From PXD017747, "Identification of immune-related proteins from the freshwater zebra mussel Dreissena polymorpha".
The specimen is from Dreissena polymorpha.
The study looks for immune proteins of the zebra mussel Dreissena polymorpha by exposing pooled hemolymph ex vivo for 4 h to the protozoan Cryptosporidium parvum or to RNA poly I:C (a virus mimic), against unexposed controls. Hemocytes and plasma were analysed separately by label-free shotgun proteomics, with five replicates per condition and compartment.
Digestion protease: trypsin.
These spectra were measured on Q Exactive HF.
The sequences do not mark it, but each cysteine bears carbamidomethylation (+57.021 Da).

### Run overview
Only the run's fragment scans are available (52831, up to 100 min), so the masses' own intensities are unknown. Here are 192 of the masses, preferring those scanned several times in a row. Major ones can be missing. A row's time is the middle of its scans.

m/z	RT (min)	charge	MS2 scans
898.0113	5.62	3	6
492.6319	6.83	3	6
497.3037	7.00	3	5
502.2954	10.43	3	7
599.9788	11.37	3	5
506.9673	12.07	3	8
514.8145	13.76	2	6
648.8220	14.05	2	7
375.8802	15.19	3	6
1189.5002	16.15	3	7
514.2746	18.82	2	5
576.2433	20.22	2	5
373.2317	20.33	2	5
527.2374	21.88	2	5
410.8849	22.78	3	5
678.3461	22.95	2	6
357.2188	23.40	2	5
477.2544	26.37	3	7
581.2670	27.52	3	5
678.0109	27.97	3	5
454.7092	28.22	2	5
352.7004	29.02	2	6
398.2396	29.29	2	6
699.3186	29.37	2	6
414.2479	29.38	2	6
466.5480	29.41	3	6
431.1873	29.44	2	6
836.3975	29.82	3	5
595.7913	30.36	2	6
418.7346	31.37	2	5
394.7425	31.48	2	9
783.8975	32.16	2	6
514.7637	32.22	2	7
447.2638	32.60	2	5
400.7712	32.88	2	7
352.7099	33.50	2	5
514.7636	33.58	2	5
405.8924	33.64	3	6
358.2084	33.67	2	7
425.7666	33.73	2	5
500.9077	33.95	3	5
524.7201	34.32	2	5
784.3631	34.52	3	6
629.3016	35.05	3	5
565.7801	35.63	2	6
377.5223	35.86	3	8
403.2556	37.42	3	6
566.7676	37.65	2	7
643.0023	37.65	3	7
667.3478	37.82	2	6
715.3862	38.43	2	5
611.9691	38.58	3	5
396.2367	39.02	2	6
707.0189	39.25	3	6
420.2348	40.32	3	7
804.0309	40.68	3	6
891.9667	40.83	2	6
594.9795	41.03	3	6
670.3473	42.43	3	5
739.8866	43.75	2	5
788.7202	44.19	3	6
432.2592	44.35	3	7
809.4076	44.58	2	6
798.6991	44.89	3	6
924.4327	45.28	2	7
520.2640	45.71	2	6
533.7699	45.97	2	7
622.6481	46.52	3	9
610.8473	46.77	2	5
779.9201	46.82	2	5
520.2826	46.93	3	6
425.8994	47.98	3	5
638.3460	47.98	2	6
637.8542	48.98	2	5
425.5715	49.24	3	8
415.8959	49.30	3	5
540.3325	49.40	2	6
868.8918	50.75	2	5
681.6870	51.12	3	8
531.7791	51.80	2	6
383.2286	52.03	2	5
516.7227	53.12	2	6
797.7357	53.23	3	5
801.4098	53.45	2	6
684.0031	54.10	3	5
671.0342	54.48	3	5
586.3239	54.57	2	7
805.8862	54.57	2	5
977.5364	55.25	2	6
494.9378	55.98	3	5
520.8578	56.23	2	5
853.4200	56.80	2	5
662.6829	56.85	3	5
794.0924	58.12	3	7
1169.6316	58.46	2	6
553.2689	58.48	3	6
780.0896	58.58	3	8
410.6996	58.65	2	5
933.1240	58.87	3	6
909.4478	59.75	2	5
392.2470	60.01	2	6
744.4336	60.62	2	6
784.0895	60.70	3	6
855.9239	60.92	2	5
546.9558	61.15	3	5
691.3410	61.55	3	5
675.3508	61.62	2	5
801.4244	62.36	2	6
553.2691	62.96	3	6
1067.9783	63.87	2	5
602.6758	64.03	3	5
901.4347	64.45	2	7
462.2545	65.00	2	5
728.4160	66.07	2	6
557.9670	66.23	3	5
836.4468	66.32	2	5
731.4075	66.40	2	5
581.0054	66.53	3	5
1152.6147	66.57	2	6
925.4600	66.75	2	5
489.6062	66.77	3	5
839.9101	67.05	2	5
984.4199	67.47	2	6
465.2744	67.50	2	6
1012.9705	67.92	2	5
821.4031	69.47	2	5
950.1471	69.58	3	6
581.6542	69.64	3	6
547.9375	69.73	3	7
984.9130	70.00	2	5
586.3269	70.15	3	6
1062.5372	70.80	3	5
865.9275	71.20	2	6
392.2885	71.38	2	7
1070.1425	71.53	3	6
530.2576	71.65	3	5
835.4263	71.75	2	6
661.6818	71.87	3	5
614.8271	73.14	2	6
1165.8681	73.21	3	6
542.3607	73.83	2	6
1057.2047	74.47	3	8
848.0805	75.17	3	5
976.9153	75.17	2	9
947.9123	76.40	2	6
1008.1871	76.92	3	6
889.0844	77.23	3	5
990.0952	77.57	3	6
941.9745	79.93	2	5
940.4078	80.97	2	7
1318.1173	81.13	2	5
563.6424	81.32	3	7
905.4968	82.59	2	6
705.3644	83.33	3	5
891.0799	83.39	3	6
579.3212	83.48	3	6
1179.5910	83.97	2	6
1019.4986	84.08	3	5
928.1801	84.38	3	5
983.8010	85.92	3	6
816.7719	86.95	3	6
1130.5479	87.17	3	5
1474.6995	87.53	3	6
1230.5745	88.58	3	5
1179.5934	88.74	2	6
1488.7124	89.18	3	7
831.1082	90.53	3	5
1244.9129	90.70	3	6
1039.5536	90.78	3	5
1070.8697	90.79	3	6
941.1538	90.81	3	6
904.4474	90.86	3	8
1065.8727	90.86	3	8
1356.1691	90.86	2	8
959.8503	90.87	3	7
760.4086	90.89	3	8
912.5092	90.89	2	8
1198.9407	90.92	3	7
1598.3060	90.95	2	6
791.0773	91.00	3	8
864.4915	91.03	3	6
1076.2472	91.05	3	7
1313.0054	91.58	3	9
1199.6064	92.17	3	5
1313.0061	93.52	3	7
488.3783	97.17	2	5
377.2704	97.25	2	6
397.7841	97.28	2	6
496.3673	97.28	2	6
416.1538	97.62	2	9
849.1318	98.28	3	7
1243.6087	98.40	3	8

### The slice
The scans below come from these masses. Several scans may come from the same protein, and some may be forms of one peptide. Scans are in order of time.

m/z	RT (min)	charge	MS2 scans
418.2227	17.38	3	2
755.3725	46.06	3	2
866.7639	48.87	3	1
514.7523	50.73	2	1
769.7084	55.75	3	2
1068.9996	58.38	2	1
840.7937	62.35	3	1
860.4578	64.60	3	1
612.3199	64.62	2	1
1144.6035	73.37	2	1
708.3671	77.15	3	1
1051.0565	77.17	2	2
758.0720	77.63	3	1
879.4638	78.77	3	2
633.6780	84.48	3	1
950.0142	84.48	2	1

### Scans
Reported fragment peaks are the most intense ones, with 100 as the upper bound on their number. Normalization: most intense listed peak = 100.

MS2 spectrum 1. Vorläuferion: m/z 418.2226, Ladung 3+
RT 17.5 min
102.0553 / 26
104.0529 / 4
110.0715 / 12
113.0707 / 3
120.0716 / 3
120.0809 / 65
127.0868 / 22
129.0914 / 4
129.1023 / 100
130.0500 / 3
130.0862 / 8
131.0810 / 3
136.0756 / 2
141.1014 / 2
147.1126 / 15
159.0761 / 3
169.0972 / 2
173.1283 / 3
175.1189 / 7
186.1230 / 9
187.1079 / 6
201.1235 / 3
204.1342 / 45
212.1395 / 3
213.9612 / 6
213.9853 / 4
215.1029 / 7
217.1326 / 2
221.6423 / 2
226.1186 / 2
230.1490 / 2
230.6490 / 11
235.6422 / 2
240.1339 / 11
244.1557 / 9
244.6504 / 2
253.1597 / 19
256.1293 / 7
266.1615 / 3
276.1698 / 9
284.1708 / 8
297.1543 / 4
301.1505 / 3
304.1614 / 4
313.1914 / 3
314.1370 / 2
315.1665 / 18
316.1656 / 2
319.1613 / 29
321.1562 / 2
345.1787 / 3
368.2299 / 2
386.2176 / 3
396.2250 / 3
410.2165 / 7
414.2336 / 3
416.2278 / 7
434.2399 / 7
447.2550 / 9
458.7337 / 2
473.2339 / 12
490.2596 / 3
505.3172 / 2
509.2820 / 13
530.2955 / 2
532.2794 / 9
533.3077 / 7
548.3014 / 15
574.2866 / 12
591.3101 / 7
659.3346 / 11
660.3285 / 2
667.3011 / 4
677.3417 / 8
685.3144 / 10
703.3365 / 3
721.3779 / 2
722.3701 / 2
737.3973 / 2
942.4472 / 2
ID: FKGTVETK[+43.0058]DGK
Match confidence: uncertain
Interpreted peaks: 102.06 = imm E | 120.08 = imm F | 129.10 = y1-H2O | 130.09 = y1-NH3 | 147.11 = y1 | 186.12 = y2-H2O | 187.11 = y2-NH3 | 204.13 = y2 | 276.17 = b2 | 301.15 = y3-H2O | 316.17 = b3-NH3 | 319.16 = y3 | 410.22 = y7++ | 416.23 = b4-H2O | 434.24 = b4 | 473.23 = y4-NH3 | 490.26 = y4 | 533.31 = b5 | 574.29 = y5-NH3 | 591.31 = y5

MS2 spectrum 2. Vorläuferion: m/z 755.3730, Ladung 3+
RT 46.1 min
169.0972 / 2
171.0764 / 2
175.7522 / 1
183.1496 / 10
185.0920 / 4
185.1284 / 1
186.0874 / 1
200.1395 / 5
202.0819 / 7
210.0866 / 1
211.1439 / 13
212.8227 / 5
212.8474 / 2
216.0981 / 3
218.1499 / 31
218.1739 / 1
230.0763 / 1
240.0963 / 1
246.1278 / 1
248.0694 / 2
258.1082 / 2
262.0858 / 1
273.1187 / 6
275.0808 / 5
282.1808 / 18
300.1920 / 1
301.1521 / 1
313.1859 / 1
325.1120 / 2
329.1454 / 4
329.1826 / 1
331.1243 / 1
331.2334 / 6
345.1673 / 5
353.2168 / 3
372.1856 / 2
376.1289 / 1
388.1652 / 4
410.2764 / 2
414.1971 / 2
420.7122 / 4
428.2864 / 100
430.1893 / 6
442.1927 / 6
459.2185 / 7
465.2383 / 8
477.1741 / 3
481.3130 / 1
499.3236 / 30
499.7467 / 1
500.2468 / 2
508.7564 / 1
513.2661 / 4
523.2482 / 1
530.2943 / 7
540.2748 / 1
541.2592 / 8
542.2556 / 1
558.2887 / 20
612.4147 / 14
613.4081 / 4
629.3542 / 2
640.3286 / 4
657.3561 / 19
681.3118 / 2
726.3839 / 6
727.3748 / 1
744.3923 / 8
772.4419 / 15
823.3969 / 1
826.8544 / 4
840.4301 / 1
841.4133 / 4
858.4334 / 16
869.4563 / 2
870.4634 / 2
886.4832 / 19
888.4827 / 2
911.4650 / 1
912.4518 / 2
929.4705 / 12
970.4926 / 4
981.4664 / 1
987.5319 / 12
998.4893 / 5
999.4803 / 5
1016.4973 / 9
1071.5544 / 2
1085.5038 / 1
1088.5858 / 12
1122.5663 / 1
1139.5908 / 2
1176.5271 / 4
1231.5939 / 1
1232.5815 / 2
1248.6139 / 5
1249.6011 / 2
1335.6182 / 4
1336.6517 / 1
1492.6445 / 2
ID: KTDNVVSNASCTTNCLAPLAK
Match confidence: secure
Interpreted peaks: 169.10 = int. AP | 183.15 = int. PL-CO | 185.13 = int. LA | 186.09 = int. NA | 200.14 = y2-H2O | 202.08 = int. SN | 211.14 = int. PL | 216.10 = int. TN | 218.15 = y2 | 230.08 = int. DN | 248.07 = int. SC | 262.09 = int. CT | 273.12 = int. SNA | 275.08 = int. NC | 282.18 = int. LAP | 301.15 = int. VSN | 313.19 = int. NVV | 329.15 = int. DNV | 329.18 = b6++ | 331.12 = int. TDN | 331.23 = y3 | 353.22 = int. APLA | 372.19 = int. VSNA | 376.13 = int. TNC | 388.17 = int. NCL | 410.28 = y4-H2O | 420.71 = b8-H2O++ | 428.29 = y4 | 442.19 = b4-NH3 | 459.22 = b4 | 465.24 = b9++ | 477.17 = int. CTTN | 499.32 = y5 | 499.75 = b10-H2O++ | 500.25 = b10-NH3++ | 508.76 = b10++ | 530.29 = a5 | 540.27 = b5-H2O | 541.26 = b5-NH3 | 558.29 = b5 | 612.41 = y6 | 640.33 = b6-NH3 | 657.36 = b6 | 681.31 = b13-NH3++ | 726.38 = b7-H2O | 744.39 = b7 | 772.44 = y7 | 826.85 = b15++ | 840.43 = b8-H2O | 841.41 = b8-NH3 | 858.43 = b8 | 869.46 = y8-NH3 | 870.46 = y8-NH3 isotope | 886.48 = y8 | 911.47 = b9-H2O | 912.45 = b9-NH3 | 929.47 = b9 | 970.49 = y9-NH3 | 987.53 = y9 | 998.49 = b10-H2O | 999.48 = b10-NH3 | 1016.50 = b10 | 1071.55 = y10-NH3 | 1088.59 = y10 | 1176.53 = b11 | 1231.59 = y11-NH3 | 1248.61 = y11

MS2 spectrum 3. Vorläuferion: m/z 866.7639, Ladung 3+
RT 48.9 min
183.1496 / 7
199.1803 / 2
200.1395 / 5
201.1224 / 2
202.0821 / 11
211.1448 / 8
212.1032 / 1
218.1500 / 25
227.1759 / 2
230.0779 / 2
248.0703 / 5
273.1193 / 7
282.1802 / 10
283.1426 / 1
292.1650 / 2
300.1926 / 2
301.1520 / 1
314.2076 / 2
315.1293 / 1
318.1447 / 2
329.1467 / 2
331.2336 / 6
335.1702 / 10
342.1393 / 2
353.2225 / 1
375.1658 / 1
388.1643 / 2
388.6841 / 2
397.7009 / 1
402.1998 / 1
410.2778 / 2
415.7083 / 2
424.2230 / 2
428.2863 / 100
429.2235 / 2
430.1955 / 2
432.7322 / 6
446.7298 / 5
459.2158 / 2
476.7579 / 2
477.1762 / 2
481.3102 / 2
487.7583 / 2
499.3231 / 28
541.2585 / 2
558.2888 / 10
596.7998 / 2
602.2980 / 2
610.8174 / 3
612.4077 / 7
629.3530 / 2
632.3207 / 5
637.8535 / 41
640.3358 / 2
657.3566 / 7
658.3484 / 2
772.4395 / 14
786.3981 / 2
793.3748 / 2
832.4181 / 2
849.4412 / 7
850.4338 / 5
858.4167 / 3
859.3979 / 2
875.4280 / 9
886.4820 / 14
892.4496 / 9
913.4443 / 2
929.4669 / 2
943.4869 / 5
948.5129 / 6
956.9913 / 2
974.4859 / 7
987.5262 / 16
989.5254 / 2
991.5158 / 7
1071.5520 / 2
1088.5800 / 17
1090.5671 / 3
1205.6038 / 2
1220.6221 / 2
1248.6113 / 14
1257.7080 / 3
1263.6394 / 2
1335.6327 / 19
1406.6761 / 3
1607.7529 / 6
Relative to scan 2, this peptide measures about 334.17 Da heavier. Shared peaks include that scan's y4, y5, y6, y7, y8, y9, y10 and y11. Shifted by that mass, divided by the ion's charge: that scan's b4 to 793.37 (b6 here), b5 to 892.45 (b7 here), b6 to 991.52 (b8 here), b9 to 1263.64 (b11 here), b9++ to 632.32 (b11++ here).
ID: YK[+43.0058]KTDNVVSNASCTTNCLAPLAK
Match confidence: favoured
Next best: YKK[+43.0058]TDNVVSNASCTTNCLAPLAK (outside chance)
Localization is not certain.
Interpreted peaks (best match): 183.15 = int. PL-CO | 200.14 = y2-H2O | 201.12 = y2-NH3 | 202.08 = int. SN | 211.14 = int. PL | 218.15 = y2 | 230.08 = int. DN | 248.07 = int. SC | 273.12 = int. SNA | 282.18 = int. LAP | 283.14 = int. VSN-H2O | 301.15 = int. VSN | 314.21 = y3-NH3 | 318.14 = b2-NH3 | 329.15 = int. DNV | 331.23 = y3 | 335.17 = b2 | 388.16 = int. NCL | 388.68 = b6-NH3++ | 410.28 = y4-H2O | 428.29 = y4 | 430.20 = int. TDNV | 446.73 = b7++ | 477.18 = int. CTTN | 499.32 = y5 | 596.80 = b10++ | 612.41 = y6 | 632.32 = b11++ | 772.44 = y7 | 793.37 = b6 | 875.43 = b7-NH3 | 886.48 = y8 | 892.45 = b7 | 974.49 = b8-NH3 | 987.53 = y9 | 991.52 = b8 | 1071.55 = y10-NH3 | 1088.58 = y10 | 1248.61 = y11 | 1263.64 = b11 | 1335.63 = y12 | 1406.68 = y13 | 1607.75 = y15

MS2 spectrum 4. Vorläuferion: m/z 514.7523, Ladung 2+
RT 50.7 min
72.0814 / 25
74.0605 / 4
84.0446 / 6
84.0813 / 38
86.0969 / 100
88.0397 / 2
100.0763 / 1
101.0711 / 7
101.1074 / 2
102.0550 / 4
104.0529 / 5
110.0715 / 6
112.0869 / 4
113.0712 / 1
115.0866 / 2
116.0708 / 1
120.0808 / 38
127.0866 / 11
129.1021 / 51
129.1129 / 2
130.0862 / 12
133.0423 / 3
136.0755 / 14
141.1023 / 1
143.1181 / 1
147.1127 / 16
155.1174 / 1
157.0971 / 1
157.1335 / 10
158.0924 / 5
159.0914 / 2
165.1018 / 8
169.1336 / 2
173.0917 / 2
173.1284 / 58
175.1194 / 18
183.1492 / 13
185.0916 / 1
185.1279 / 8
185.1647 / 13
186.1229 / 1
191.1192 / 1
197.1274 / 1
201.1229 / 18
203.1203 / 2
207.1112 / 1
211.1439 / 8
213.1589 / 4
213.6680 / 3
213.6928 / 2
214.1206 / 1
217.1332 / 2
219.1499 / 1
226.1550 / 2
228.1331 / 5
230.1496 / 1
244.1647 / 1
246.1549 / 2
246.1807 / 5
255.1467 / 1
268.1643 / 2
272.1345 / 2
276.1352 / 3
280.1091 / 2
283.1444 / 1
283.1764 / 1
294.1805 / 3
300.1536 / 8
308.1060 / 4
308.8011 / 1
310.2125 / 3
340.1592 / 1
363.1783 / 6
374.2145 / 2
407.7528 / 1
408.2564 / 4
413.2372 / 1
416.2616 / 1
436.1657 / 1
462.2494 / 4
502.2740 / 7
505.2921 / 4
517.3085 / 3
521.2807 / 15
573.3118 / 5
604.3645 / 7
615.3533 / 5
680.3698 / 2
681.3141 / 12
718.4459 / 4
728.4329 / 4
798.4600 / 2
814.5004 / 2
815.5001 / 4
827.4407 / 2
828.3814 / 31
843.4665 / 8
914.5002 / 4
ID: TVFCFQAR
Match confidence: secure
Interpreted peaks: 72.08 = imm V | 74.06 = a1 | 84.04 = imm Q-NH3 | 101.07 = imm Q | 112.09 = imm R-NH3 | 120.08 = imm F | 129.11 = imm R | 133.04 = imm C(cam) | 158.09 = y1-NH3 | 173.13 = a2 | 175.12 = y1 | 201.12 = b2 | 246.15 = y2 | 374.21 = y3 | 436.17 = int. CFQ | 521.28 = y4 | 681.31 = y5 | 828.38 = y6

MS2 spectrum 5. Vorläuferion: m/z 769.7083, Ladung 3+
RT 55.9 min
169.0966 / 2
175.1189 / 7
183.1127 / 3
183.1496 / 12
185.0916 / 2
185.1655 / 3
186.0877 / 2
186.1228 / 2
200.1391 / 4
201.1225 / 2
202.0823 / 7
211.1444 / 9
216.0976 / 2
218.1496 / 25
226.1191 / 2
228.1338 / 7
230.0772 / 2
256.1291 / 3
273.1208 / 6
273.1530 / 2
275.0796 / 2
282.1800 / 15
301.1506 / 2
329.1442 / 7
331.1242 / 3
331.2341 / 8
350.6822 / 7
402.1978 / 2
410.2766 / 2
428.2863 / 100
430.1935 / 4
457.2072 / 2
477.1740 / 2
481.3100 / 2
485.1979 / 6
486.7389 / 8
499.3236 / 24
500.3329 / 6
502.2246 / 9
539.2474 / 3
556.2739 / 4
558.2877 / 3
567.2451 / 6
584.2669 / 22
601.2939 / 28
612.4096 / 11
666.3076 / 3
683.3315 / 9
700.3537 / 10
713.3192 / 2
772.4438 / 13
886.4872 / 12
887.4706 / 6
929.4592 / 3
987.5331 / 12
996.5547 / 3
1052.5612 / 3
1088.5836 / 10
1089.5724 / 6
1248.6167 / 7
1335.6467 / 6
Relative to scan 2, this peptide measures about 43.01 Da heavier. Shared peaks include scan 2's y4, y5, y6, y7, y8, y9, y10 and y11. Moved by the same mass, divided by the ion's charge: scan 2's b4 to 502.22, b5 to 601.29, b6 to 700.35, b6++ to 350.68, b9++ to 486.74.
ID: [+43.0058]-KTDNVVSNASCTTNCLAPLAK
Match confidence: favoured
Next best: K[+43.0058]TDNVVSNASCTTNCLAPLAK (outside chance)
Localization is not certain.
Interpreted peaks (best match): 169.10 = int. AP | 183.15 = int. PL-CO | 186.09 = int. NA | 200.14 = y2-H2O | 201.12 = y2-NH3 | 202.08 = int. SN | 211.14 = int. PL | 216.10 = int. TN | 218.15 = y2 | 230.08 = int. DN | 256.13 = b2-NH3 | 273.12 = int. SNA | 273.15 = b2 | 275.08 = int. NC | 282.18 = int. LAP | 301.15 = b5++ | 329.14 = int. DNV | 331.12 = int. TDN | 331.23 = y3 | 350.68 = b6++ | 410.28 = y4-H2O | 428.29 = y4 | 430.19 = int. TDNV | 477.17 = int. CTTN | 485.20 = b4-NH3 | 486.74 = b9++ | 499.32 = y5 | 502.22 = b4 | 584.27 = b5-NH3 | 601.29 = b5 | 612.41 = y6 | 683.33 = b6-NH3 | 700.35 = b6 | 772.44 = y7 | 886.49 = y8 | 987.53 = y9 | 1088.58 = y10 | 1248.62 = y11 | 1335.65 = y12

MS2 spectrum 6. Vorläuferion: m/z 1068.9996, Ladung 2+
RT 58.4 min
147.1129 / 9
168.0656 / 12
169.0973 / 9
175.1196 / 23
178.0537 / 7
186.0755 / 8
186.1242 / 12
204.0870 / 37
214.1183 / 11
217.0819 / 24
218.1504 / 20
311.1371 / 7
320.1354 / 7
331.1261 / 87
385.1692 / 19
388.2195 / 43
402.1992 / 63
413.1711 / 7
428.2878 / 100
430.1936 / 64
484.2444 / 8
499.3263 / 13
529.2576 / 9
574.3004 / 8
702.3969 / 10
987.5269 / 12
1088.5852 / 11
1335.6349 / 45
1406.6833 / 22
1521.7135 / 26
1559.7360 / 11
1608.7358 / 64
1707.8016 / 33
Compared with scan 2, this peptide measures about 127.11 Da lighter. Recurring here: scan 2's y2, y4, y5, y9 and y10.
ID: TDNVVSN[+0.9840]ASCTTNCLAPLAK
Match confidence: secure
Interpreted peaks: 147.11 = y1 | 169.10 = int. AP | 186.12 = int. NV-CO | 214.12 = int. NV | 217.08 = b2 | 218.15 = y2 | 331.13 = b3 | 402.20 = a4 | 413.17 = b4-NH3 | 428.29 = y4 | 430.19 = b4 | 499.33 = y5 | 529.26 = b5 | 987.53 = y9 | 1088.59 = y10 | 1335.63 = y12 | 1406.68 = y13 | 1521.71 = y14 | 1608.74 = y15 | 1707.80 = y16

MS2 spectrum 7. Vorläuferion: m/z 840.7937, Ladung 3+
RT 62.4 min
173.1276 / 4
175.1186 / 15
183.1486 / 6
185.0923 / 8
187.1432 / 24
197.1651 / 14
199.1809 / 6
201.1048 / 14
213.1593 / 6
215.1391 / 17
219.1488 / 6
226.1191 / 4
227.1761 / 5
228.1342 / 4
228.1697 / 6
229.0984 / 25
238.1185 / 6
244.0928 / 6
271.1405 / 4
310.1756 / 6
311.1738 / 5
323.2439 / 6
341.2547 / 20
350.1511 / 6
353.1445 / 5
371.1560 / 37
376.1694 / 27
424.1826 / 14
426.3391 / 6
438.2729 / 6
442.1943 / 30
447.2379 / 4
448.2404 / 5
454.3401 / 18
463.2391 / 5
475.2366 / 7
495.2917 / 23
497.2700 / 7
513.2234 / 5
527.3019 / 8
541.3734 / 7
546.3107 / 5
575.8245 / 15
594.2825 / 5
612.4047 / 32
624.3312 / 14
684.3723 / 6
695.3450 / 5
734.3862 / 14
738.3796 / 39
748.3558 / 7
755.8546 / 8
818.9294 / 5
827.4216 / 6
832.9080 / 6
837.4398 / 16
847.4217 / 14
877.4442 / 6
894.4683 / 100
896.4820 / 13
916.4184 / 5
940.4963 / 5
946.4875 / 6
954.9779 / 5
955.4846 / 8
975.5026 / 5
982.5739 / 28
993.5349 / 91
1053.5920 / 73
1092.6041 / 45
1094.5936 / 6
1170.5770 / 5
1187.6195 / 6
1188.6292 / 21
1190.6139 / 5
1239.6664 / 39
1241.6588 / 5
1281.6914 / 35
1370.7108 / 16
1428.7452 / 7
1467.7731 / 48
ID: KVIISAPSADAPMFVVGVNEGKYK
Match confidence: secure
Interpreted peaks: 185.09 = int. PS | 199.18 = int. II-CO | 201.10 = int. PM-CO | 213.16 = int. VI | 227.18 = int. II | 228.17 = b2 | 229.10 = int. PM | 244.09 = int. NE | 271.14 = int. GVN | 310.18 = y2 | 323.24 = b3-H2O | 341.25 = b3 | 371.16 = int. PSAD | 376.17 = int. PMF | 438.27 = y3 | 442.19 = int. PSADA | 454.34 = b4 | 475.24 = int. PMFV | 495.29 = y4 | 497.27 = y9++ | 527.30 = b11++ | 541.37 = b5 | 575.82 = b12++ | 612.40 = b6 | 624.33 = y5 | 734.39 = y13++ | 738.38 = y6 | 827.42 = y15++ | 837.44 = y7 | 877.44 = y8-NH3 | 894.47 = y8 | 940.50 = b19-NH3++ | 954.98 = y18++ | 955.48 = y18++ isotope | 982.57 = b10 | 993.53 = y9 | 1053.59 = b11 | 1092.60 = y10 | 1187.62 = b23++ | 1239.67 = y11 | 1281.69 = b13 | 1370.71 = y12 | 1428.75 = b14 | 1467.77 = y13

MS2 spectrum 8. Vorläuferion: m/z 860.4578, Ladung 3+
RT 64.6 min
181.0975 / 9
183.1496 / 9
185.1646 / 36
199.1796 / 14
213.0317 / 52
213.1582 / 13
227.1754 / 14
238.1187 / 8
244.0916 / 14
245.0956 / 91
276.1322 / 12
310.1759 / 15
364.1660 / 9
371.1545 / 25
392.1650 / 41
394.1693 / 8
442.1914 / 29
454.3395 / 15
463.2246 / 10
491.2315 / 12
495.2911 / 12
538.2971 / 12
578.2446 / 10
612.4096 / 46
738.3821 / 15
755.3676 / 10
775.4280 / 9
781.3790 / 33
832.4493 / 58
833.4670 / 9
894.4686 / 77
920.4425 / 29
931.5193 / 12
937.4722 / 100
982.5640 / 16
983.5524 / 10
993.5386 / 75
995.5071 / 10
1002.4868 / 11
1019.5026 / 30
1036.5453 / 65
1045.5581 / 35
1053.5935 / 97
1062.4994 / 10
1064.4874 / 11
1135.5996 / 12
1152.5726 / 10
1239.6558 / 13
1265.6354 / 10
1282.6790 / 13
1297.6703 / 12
ID: KVIISAPSADAPM[+15.9949]FVVGVNEGK[+43.0058]YK
Match confidence: uncertain
Interpreted peaks: 310.18 = y2 | 371.15 = int. PSAD | 392.17 = int. PM[+15.9949]F | 442.19 = int. PSADA | 454.34 = b4 | 491.23 = int. PM[+15.9949]FV | 538.30 = y4 | 612.41 = b6 | 755.37 = y13-NH3++ | 781.38 = y6 | 920.44 = y8-NH3 | 937.47 = y8 | 982.56 = b10 | 1019.50 = y9-NH3 | 1036.55 = y9 | 1053.59 = b11 | 1135.60 = y10 | 1265.64 = y11-NH3 | 1282.68 = y11 | 1297.67 = b13

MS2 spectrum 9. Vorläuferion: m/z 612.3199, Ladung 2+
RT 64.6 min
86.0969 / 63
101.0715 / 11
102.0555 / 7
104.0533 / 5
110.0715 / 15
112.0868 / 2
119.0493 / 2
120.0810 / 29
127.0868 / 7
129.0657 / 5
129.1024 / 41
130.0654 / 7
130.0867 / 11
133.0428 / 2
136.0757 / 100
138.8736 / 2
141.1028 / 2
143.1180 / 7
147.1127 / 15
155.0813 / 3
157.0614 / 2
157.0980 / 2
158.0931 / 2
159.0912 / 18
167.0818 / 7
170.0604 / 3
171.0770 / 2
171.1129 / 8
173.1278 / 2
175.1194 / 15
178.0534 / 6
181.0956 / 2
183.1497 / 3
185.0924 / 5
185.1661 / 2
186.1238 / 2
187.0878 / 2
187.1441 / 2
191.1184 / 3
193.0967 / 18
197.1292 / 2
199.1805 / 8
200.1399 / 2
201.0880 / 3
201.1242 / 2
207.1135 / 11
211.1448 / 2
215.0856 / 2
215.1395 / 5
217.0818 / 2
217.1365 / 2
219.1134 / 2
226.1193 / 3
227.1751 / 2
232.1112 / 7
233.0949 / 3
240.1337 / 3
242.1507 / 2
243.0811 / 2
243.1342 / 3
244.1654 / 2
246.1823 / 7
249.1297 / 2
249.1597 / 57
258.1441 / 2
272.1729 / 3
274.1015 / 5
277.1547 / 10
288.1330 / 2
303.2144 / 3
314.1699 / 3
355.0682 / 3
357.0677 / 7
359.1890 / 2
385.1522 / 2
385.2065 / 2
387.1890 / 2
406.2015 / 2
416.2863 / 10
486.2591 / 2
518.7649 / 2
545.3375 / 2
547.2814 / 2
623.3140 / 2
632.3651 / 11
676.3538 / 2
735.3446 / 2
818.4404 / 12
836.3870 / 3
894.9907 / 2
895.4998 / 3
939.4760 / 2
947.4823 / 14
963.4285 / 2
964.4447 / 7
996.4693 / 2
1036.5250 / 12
ID: YLEWSEGIVK
Match confidence: secure
Interpreted peaks: 86.10 = imm L/I | 102.06 = imm E | 129.10 = y1-H2O | 130.09 = y1-NH3 | 136.08 = imm Y | 143.12 = int. GI-CO | 147.11 = y1 | 159.09 = imm W | 171.11 = int. GI | 215.14 = int. LE-CO | 217.08 = int. SE | 243.13 = int. LE | 246.18 = y2 | 249.16 = a2 | 274.10 = int. SEG | 277.15 = b2 | 387.19 = int. SEGI | 406.20 = b3 | 416.29 = y4 | 632.37 = y6 | 818.44 = y7 | 947.48 = y8

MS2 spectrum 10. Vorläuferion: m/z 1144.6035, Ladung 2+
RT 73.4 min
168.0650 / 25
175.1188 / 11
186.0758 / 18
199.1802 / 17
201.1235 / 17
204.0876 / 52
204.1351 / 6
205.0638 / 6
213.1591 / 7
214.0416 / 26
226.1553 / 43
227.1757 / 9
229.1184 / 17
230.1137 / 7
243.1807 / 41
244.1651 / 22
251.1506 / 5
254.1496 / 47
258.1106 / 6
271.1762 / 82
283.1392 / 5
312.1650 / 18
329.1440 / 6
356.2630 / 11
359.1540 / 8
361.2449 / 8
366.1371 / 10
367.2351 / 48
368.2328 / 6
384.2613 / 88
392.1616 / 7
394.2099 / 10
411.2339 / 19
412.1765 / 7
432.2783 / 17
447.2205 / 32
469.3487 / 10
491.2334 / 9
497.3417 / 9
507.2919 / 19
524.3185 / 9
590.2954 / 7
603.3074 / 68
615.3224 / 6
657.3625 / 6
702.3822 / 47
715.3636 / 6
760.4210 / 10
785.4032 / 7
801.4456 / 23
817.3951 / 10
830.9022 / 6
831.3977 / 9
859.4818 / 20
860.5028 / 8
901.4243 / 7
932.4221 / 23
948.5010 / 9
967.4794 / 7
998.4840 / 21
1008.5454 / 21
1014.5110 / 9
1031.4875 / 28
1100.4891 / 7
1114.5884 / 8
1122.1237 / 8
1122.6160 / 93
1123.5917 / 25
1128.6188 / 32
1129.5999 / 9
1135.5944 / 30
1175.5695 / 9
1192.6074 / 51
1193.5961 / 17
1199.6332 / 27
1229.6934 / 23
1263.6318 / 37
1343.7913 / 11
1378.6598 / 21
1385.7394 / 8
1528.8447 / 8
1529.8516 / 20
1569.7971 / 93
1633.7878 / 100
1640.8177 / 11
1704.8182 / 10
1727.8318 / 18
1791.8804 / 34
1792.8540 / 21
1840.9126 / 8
ID: K[+43.0058]VIISAPSADAPM[+15.9949]FVVGVNEGK
Match confidence: probable
Interpreted peaks: 199.18 = int. II-CO | 201.12 = int. IS | 204.14 = y2 | 213.16 = int. VI | 227.18 = int. II | 243.18 = a2 | 254.15 = b2-NH3 | 258.11 = int. ADA | 271.18 = b2 | 356.26 = a3 | 367.24 = b3-NH3 | 384.26 = b3 | 392.16 = int. PM[+15.9949]F | 447.22 = y4 | 469.35 = a4 | 491.23 = int. PM[+15.9949]FV | 497.34 = b4 | 603.31 = y6 | 702.38 = y7 | 785.40 = b15-NH3++ | 801.45 = y8 | 817.40 = y16++ | 948.50 = y9 | 1008.55 = b10-NH3 | 1135.59 = prec-H2O++ | 1175.57 = y11-NH3 | 1192.61 = y11 | 1199.63 = y12-CH4SO | 1263.63 = y12 | 1378.66 = y13 | 1569.80 = b15-NH3 | 1633.79 = y16 | 1640.82 = y17-CH4SO | 1704.82 = y17 | 1791.88 = y18

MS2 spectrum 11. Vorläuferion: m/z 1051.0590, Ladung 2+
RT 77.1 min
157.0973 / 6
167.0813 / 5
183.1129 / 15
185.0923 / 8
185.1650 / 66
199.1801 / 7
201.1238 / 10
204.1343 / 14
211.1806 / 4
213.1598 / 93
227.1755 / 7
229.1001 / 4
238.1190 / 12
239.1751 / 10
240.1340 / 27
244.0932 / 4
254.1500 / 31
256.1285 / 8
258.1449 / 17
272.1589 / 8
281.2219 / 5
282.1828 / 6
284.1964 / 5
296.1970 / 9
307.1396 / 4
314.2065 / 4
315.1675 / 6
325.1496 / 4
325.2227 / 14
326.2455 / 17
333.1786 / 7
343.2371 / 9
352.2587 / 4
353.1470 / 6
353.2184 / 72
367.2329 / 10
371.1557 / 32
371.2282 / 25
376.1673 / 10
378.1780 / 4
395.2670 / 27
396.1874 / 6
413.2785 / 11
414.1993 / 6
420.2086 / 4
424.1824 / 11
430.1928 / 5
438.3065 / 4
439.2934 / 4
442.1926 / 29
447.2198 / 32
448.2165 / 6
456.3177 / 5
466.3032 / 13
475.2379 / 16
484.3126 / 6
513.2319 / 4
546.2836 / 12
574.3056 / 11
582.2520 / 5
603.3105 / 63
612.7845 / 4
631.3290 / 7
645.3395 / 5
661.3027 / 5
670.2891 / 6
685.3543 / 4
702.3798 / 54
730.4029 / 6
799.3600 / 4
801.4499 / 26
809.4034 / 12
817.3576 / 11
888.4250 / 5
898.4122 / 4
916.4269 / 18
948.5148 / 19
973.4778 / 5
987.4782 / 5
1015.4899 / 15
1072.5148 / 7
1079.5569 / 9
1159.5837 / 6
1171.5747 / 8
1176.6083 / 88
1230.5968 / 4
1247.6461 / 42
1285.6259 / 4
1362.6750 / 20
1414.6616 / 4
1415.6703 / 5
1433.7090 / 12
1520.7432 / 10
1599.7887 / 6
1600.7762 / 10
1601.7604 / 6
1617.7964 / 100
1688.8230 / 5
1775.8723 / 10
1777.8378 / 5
Against scan 10, the neutral mass is about 187.09 Da lighter. Shared peaks include scan 10's y2, y4, y6, y7, y8 and y9.
ID: VIISAPSADAPMFVVGVNEGK
Match confidence: secure
Interpreted peaks: 157.10 = int. VG | 167.08 = int. PS-H2O | 183.11 = int. IS-H2O | 185.09 = int. PS | 185.17 = a2 | 199.18 = int. II-CO | 201.12 = int. IS | 204.13 = y2 | 213.16 = b2 | 227.18 = int. II | 229.10 = int. PM | 238.12 = int. SAP-H2O | 244.09 = int. NE | 254.15 = int. ISA-H2O | 256.13 = int. SAP | 272.16 = int. ISA | 296.20 = int. IIS-H2O | 314.21 = int. IIS | 315.17 = y3-H2O | 326.25 = b3 | 333.18 = y3 | 371.16 = int. PSAD | 376.17 = int. PMF | 395.27 = b4-H2O | 413.28 = b4 | 430.19 = y4-NH3 | 442.19 = int. PSADA | 447.22 = y4 | 456.32 = a5 | 466.30 = b5-H2O | 475.24 = int. PMFV | 484.31 = b5 | 546.28 = y5 | 574.31 = int. PMFVV | 603.31 = y6 | 631.33 = int. PMFVVG | 685.35 = y7-NH3 | 702.38 = y7 | 801.45 = y8 | 809.40 = y16++ | 948.51 = y9 | 1079.56 = y10 | 1159.58 = y11-NH3 | 1176.61 = y11 | 1247.65 = y12 | 1362.68 = y13 | 1433.71 = y14 | 1520.74 = y15 | 1599.79 = y16-H2O | 1600.78 = y16-NH3 | 1617.80 = y16 | 1688.82 = y17 | 1775.87 = y18

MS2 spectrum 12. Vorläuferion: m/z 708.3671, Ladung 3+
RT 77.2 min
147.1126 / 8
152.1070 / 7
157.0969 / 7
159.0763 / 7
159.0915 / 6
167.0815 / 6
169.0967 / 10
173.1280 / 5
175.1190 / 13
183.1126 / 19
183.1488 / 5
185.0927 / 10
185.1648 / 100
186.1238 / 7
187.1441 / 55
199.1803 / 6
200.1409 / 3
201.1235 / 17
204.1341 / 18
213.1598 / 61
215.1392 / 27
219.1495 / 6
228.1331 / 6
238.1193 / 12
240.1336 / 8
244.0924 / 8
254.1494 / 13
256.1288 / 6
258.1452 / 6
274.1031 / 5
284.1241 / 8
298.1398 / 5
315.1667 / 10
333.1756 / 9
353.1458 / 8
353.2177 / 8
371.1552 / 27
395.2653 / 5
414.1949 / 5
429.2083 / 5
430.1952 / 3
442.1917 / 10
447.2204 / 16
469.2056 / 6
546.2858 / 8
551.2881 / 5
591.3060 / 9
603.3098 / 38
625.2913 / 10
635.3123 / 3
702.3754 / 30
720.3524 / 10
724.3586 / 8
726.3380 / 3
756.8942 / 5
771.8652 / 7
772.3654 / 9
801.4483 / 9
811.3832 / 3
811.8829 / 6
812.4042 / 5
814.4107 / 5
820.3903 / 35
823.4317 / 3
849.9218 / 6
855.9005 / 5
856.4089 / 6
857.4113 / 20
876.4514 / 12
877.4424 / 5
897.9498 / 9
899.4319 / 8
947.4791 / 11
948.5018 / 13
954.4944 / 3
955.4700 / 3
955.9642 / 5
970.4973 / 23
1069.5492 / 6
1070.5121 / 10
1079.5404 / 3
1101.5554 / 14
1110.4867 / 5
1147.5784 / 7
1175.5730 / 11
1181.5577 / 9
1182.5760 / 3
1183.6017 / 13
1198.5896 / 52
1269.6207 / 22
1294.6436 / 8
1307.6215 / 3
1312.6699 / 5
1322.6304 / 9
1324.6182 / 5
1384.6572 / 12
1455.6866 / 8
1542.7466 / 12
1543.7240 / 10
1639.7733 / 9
Relative to scan 11, the neutral mass is about 21.98 Da heavier. Recurring here: that scan's y3, y4, y5, y6, y7, y8, y9 and y10. Moved by the same mass, divided by the ion's charge: that scan's y13 to 1384.66, y14 to 1455.69, y16 to 1639.77, y16++ to 820.39.
ID: VIISAPSADAPMFVVGVNEGK plus a sodium ion in place of a proton (+21.982 Da), site not determined
Match confidence: probable
Interpreted peaks: 147.11 = y1 | 157.10 = int. VG | 159.08 = int. SA | 167.08 = int. PS-H2O | 169.10 = int. AP | 173.13 = int. IS-CO | 183.11 = int. IS-H2O | 185.09 = int. PS | 185.16 = a2 | 186.12 = y2-H2O | 201.12 = int. IS | 204.13 = y2 | 213.16 = b2 | 238.12 = int. SAP-H2O | 244.09 = int. NE | 256.13 = int. SAP | 315.17 = y3-H2O | 333.18 = y3 | 395.27 = b4-H2O | 429.21 = y4-H2O | 430.20 = y4-NH3 | 447.22 = y4 | 546.29 = y5 | 603.31 = y6 | 702.38 = y7 | 771.87 = y15++ | 772.37 = y15++ isotope | 801.45 = y8 | 811.38 = y16-H2O++ | 811.88 = y16-NH3++ | 820.39 = y16++ | 855.90 = y17++ | 856.41 = y17++ isotope | 876.45 = b9 | 899.43 = y18++ | 947.48 = b10 | 948.50 = y9 | 955.96 = y19++ | 1079.54 = y10 | 1147.58 = a12 | 1175.57 = b12 | 1294.64 = a13 | 1322.63 = b13 | 1384.66 = y13 | 1455.69 = y14 | 1639.77 = y16

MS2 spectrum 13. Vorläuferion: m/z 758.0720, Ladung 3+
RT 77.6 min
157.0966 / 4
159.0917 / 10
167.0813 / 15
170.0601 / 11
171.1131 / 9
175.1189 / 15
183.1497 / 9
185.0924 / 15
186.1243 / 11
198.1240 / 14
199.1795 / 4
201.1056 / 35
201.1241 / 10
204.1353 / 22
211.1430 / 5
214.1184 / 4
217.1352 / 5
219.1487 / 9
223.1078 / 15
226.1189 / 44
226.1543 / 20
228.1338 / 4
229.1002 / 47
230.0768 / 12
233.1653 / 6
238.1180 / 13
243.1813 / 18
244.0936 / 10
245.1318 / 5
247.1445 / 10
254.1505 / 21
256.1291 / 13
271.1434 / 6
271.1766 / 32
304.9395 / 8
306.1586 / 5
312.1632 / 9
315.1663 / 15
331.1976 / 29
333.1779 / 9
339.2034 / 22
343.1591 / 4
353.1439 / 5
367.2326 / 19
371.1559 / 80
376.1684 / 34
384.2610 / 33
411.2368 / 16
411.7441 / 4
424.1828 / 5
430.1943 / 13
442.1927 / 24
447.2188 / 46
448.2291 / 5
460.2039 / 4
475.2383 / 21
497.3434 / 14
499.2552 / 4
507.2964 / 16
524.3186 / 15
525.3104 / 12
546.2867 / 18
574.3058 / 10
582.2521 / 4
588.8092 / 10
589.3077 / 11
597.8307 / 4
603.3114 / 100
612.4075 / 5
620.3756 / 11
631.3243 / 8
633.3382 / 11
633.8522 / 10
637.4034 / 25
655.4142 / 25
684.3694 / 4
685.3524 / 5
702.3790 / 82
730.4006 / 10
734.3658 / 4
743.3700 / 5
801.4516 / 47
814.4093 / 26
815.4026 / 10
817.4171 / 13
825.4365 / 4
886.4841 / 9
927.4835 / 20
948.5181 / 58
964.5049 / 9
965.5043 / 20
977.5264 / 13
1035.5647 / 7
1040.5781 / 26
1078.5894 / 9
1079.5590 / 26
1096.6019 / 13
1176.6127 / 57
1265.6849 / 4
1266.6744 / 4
Compared with scan 10, this peptide measures about 16.00 Da lighter. Recurring here: that scan's b3, b4, y2, y4, y6, y7, y8 and y9. Moved by the same mass: that scan's y11 to 1176.61.
ID: K[+43.0058]VIISAPSADAPMFVVGVNEGK
Match confidence: favoured
Next best: [+43.0058]-KVIISAPSADAPMFVVGVNEGK (outside chance)
Localization is not certain.
Interpreted peaks (best match): 157.10 = int. VG | 167.08 = int. PS-H2O | 185.09 = int. PS | 186.12 = y2-H2O | 201.11 = int. PM-CO | 201.12 = int. IS | 204.14 = y2 | 214.12 = int. VN | 219.15 = int. FV-CO | 229.10 = int. PM | 238.12 = int. SAP-H2O | 243.18 = a2 | 244.09 = int. NE | 247.14 = int. FV | 254.15 = b2-NH3 | 256.13 = int. SAP | 271.18 = b2 | 315.17 = y3-H2O | 333.18 = y3 | 343.16 = int. VNE | 367.23 = b3-NH3 | 371.16 = int. PSAD | 376.17 = int. PMF | 384.26 = b3 | 411.74 = b8-NH3++ | 430.19 = y4-NH3 | 442.19 = int. PSADA | 447.22 = y4 | 475.24 = int. PMFV | 497.34 = b4 | 546.29 = y5 | 574.31 = int. PMFVV | 588.81 = y11++ | 589.31 = y11++ isotope | 603.31 = y6 | 631.32 = int. PMFVVG | 637.40 = b6-H2O | 655.41 = b6 | 684.37 = y7-H2O | 685.35 = y7-NH3 | 702.38 = y7 | 801.45 = y8 | 948.52 = y9 | 1078.59 = b11-H2O | 1079.56 = y10 | 1096.60 = b11 | 1176.61 = y11

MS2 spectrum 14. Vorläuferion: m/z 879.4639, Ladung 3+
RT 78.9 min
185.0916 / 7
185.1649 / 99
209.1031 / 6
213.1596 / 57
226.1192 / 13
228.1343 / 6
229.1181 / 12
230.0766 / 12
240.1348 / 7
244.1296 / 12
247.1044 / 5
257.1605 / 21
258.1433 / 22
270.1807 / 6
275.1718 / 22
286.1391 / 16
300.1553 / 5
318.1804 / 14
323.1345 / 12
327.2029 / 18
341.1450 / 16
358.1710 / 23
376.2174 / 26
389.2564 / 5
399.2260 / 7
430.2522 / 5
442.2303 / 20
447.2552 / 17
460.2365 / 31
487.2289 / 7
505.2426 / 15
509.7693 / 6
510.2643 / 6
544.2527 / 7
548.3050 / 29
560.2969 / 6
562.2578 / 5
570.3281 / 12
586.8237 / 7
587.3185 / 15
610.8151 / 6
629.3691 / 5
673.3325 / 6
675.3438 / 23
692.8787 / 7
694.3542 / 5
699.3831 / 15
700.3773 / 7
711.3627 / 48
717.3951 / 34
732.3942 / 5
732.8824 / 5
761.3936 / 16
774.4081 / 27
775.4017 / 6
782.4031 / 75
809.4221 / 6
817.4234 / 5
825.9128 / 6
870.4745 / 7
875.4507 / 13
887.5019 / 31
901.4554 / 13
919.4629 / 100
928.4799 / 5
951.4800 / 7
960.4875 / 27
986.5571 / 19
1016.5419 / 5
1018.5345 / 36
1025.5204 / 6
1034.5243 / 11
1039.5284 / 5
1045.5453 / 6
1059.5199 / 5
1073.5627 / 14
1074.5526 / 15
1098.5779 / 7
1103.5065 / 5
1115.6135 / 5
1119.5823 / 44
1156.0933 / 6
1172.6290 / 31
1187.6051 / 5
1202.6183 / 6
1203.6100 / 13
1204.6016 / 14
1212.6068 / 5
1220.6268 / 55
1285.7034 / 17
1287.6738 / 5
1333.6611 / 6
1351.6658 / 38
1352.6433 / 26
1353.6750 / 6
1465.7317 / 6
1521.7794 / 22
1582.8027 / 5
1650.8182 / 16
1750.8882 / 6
ID: VINDKFGIVEGLMTTVHAYTATQK
Match confidence: secure
Interpreted peaks: 185.16 = a2 | 209.10 = int. HA | 213.16 = b2 | 228.13 = int. IN | 229.12 = int. VE | 230.08 = int. ND | 244.13 = int. DK | 257.16 = y2-H2O | 258.14 = y2-NH3 | 270.18 = int. GIV | 275.17 = y2 | 286.14 = int. VEG | 300.16 = int. EGL | 318.18 = int. FGI | 327.20 = b3 | 358.17 = int. NDK | 376.22 = y3 | 399.23 = int. GIVE | 442.23 = b4 | 447.26 = y4 | 460.24 = y8++ | 505.24 = int. NDKF | 509.77 = y9++ | 548.31 = y5 | 560.30 = y10++ | 570.33 = b5 | 586.82 = b11++ | 610.82 = y11++ | 694.35 = y6-NH3 | 699.38 = b6-H2O | 700.38 = b6-NH3 | 711.36 = y6 | 717.40 = b6 | 732.88 = y13++ | 761.39 = y14++ | 774.41 = b7 | 782.40 = y7 | 825.91 = y15++ | 870.47 = b8-NH3 | 875.45 = y16++ | 887.50 = b8 | 901.46 = y8-H2O | 919.46 = y8 | 951.48 = y18-H2O++ | 960.49 = y18++ | 986.56 = b9 | 1018.53 = y9 | 1025.52 = y19-NH3++ | 1098.58 = b10-NH3 | 1115.61 = b10 | 1119.58 = y10 | 1172.63 = b11 | 1202.62 = y11-H2O | 1203.61 = y11-NH3 | 1212.61 = y22++ | 1220.63 = y11 | 1285.70 = b12 | 1333.66 = y12-H2O | 1351.67 = y12 | 1521.78 = y14 | 1650.82 = y15

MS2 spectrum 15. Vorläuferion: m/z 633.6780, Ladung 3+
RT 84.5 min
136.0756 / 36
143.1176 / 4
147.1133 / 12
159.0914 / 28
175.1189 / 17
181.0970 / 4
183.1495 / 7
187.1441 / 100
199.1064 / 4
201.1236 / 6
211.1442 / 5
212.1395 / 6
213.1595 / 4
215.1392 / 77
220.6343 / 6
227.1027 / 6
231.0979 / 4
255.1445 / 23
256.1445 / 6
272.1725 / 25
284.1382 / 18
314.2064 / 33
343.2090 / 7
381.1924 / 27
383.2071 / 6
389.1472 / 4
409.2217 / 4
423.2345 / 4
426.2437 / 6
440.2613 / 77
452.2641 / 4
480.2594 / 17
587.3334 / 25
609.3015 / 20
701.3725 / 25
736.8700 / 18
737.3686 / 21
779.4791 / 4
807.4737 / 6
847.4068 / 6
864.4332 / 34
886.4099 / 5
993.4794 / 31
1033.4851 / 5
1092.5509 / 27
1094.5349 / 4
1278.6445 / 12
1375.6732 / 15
ID: TLVLPPWVEYNFPAPR
Match confidence: secure
Interpreted peaks: 136.08 = imm Y | 159.09 = imm W | 175.12 = y1 | 183.15 = int. LP-CO | 187.14 = a2 | 211.14 = int. LP | 213.16 = int. LV | 215.14 = b2 | 220.63 = y4++ | 255.14 = y2-NH3 | 256.14 = int. PW-CO | 272.17 = y2 | 284.14 = int. PW | 314.21 = b3 | 343.21 = y3 | 381.19 = int. PPW | 383.21 = int. PWV | 423.23 = y4-NH3 | 440.26 = y4 | 480.26 = int. PPWV | 587.33 = y5 | 609.30 = int. PPWVE | 701.37 = y6 | 736.87 = y12++ | 737.37 = y12++ isotope | 779.48 = a7 | 807.47 = b7 | 847.41 = y7-NH3 | 864.43 = y7 | 993.48 = y8 | 1092.55 = y9 | 1375.67 = y11

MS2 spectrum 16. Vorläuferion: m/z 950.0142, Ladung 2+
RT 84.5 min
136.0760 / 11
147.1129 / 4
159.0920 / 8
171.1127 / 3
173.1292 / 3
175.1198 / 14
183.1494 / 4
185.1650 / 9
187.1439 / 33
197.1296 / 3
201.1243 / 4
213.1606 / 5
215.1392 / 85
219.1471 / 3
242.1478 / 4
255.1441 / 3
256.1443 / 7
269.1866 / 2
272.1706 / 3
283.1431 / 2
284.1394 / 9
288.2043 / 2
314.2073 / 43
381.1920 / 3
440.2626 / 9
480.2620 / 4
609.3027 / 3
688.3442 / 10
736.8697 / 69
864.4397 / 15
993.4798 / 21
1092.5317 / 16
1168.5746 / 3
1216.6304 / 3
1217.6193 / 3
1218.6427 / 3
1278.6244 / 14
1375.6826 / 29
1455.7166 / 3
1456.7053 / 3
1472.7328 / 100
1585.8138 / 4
The same neutral mass as scan 15, at another charge and at about the same time. The peaks in common include scan 15's b3, y1, y2, y4, y7, y8, y11 and y12++.
ID: TLVLPPWVEYNFPAPR
Match confidence: secure
Interpreted peaks: 136.08 = imm Y | 159.09 = imm W | 175.12 = y1 | 185.17 = int. LV-CO | 187.14 = a2 | 197.13 = b2-H2O | 213.16 = int. LV | 215.14 = b2 | 255.14 = y2-NH3 | 256.14 = int. PW-CO | 272.17 = y2 | 284.14 = int. PW | 314.21 = b3 | 381.19 = int. PPW | 440.26 = y4 | 480.26 = int. PPWV | 609.30 = int. PPWVE | 688.34 = y11++ | 736.87 = y12++ | 864.44 = y7 | 993.48 = y8 | 1278.62 = y10 | 1375.68 = y11 | 1455.72 = y12-NH3 | 1472.73 = y12 | 1585.81 = y13

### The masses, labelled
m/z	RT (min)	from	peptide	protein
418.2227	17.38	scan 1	FKGTVETK[+43.0058]DGK (uncertain)	Glyceraldehyde-3-phosphate dehydrogenase (A0A9D4GTI0), if the peptide is right
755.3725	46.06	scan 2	KTDNVVSNASCTTNCLAPLAK	Glyceraldehyde-3-phosphate dehydrogenase (A0A9D4GTI0)
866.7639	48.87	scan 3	YK[+43.0058]KTDNVVSNASCTTNCLAPLAK (site uncertain)	Glyceraldehyde-3-phosphate dehydrogenase (A0A9D4GTI0)
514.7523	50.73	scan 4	TVFCFQAR	GDP-fucose protein O-fucosyltransferase 1 (A0A9D4IW36)
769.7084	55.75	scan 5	[+43.0058]-KTDNVVSNASCTTNCLAPLAK (site uncertain)	Glyceraldehyde-3-phosphate dehydrogenase (A0A9D4GTI0)
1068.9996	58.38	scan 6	TDNVVSN[+0.9840]ASCTTNCLAPLAK	Glyceraldehyde-3-phosphate dehydrogenase (A0A9D4GTI0)
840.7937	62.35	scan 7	KVIISAPSADAPMFVVGVNEGKYK	Glyceraldehyde-3-phosphate dehydrogenase (A0A9D4GTI0)
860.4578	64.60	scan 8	KVIISAPSADAPM[+15.9949]FVVGVNEGK[+43.0058]YK (only a guess)	Glyceraldehyde-3-phosphate dehydrogenase (A0A9D4GTI0), if the peptide is right
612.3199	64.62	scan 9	YLEWSEGIVK	GDP-fucose protein O-fucosyltransferase 1 (A0A9D4IW36)
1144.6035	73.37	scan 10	K[+43.0058]VIISAPSADAPM[+15.9949]FVVGVNEGK	Glyceraldehyde-3-phosphate dehydrogenase (A0A9D4GTI0)
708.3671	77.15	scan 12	VIISAPSADAPMFVVGVNEGK with a sodium ion in place of a proton (+21.982 Da); the site is not settled	Glyceraldehyde-3-phosphate dehydrogenase (A0A9D4GTI0)
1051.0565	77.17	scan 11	VIISAPSADAPMFVVGVNEGK	Glyceraldehyde-3-phosphate dehydrogenase (A0A9D4GTI0)
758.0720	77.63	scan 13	K[+43.0058]VIISAPSADAPMFVVGVNEGK (site uncertain)	Glyceraldehyde-3-phosphate dehydrogenase (A0A9D4GTI0)
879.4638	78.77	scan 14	VINDKFGIVEGLMTTVHAYTATQK	Glyceraldehyde-3-phosphate dehydrogenase (A0A9D4GTI0)
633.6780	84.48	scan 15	TLVLPPWVEYNFPAPR	GDP-fucose protein O-fucosyltransferase 1 (A0A9D4IW36)
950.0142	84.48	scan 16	TLVLPPWVEYNFPAPR	GDP-fucose protein O-fucosyltransferase 1 (A0A9D4IW36)

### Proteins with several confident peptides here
- Scans 2, 3, 5, 6, 7, 10, 11, 12, 13 and 14: 7 peptides of Glyceraldehyde-3-phosphate dehydrogenase (DPMN_123012, A0A9D4GTI0). These scans cover residues 118-186 of its 337 residues. Scans 1 and 8 may belong here too.
- Scans 4, 9, 15 and 16: 3 peptides of GDP-fucose protein O-fucosyltransferase 1 (DPMN_165143, A0A9D4IW36). These scans cover residues 55-70, 112-119 and 202-211 of its 965 residues.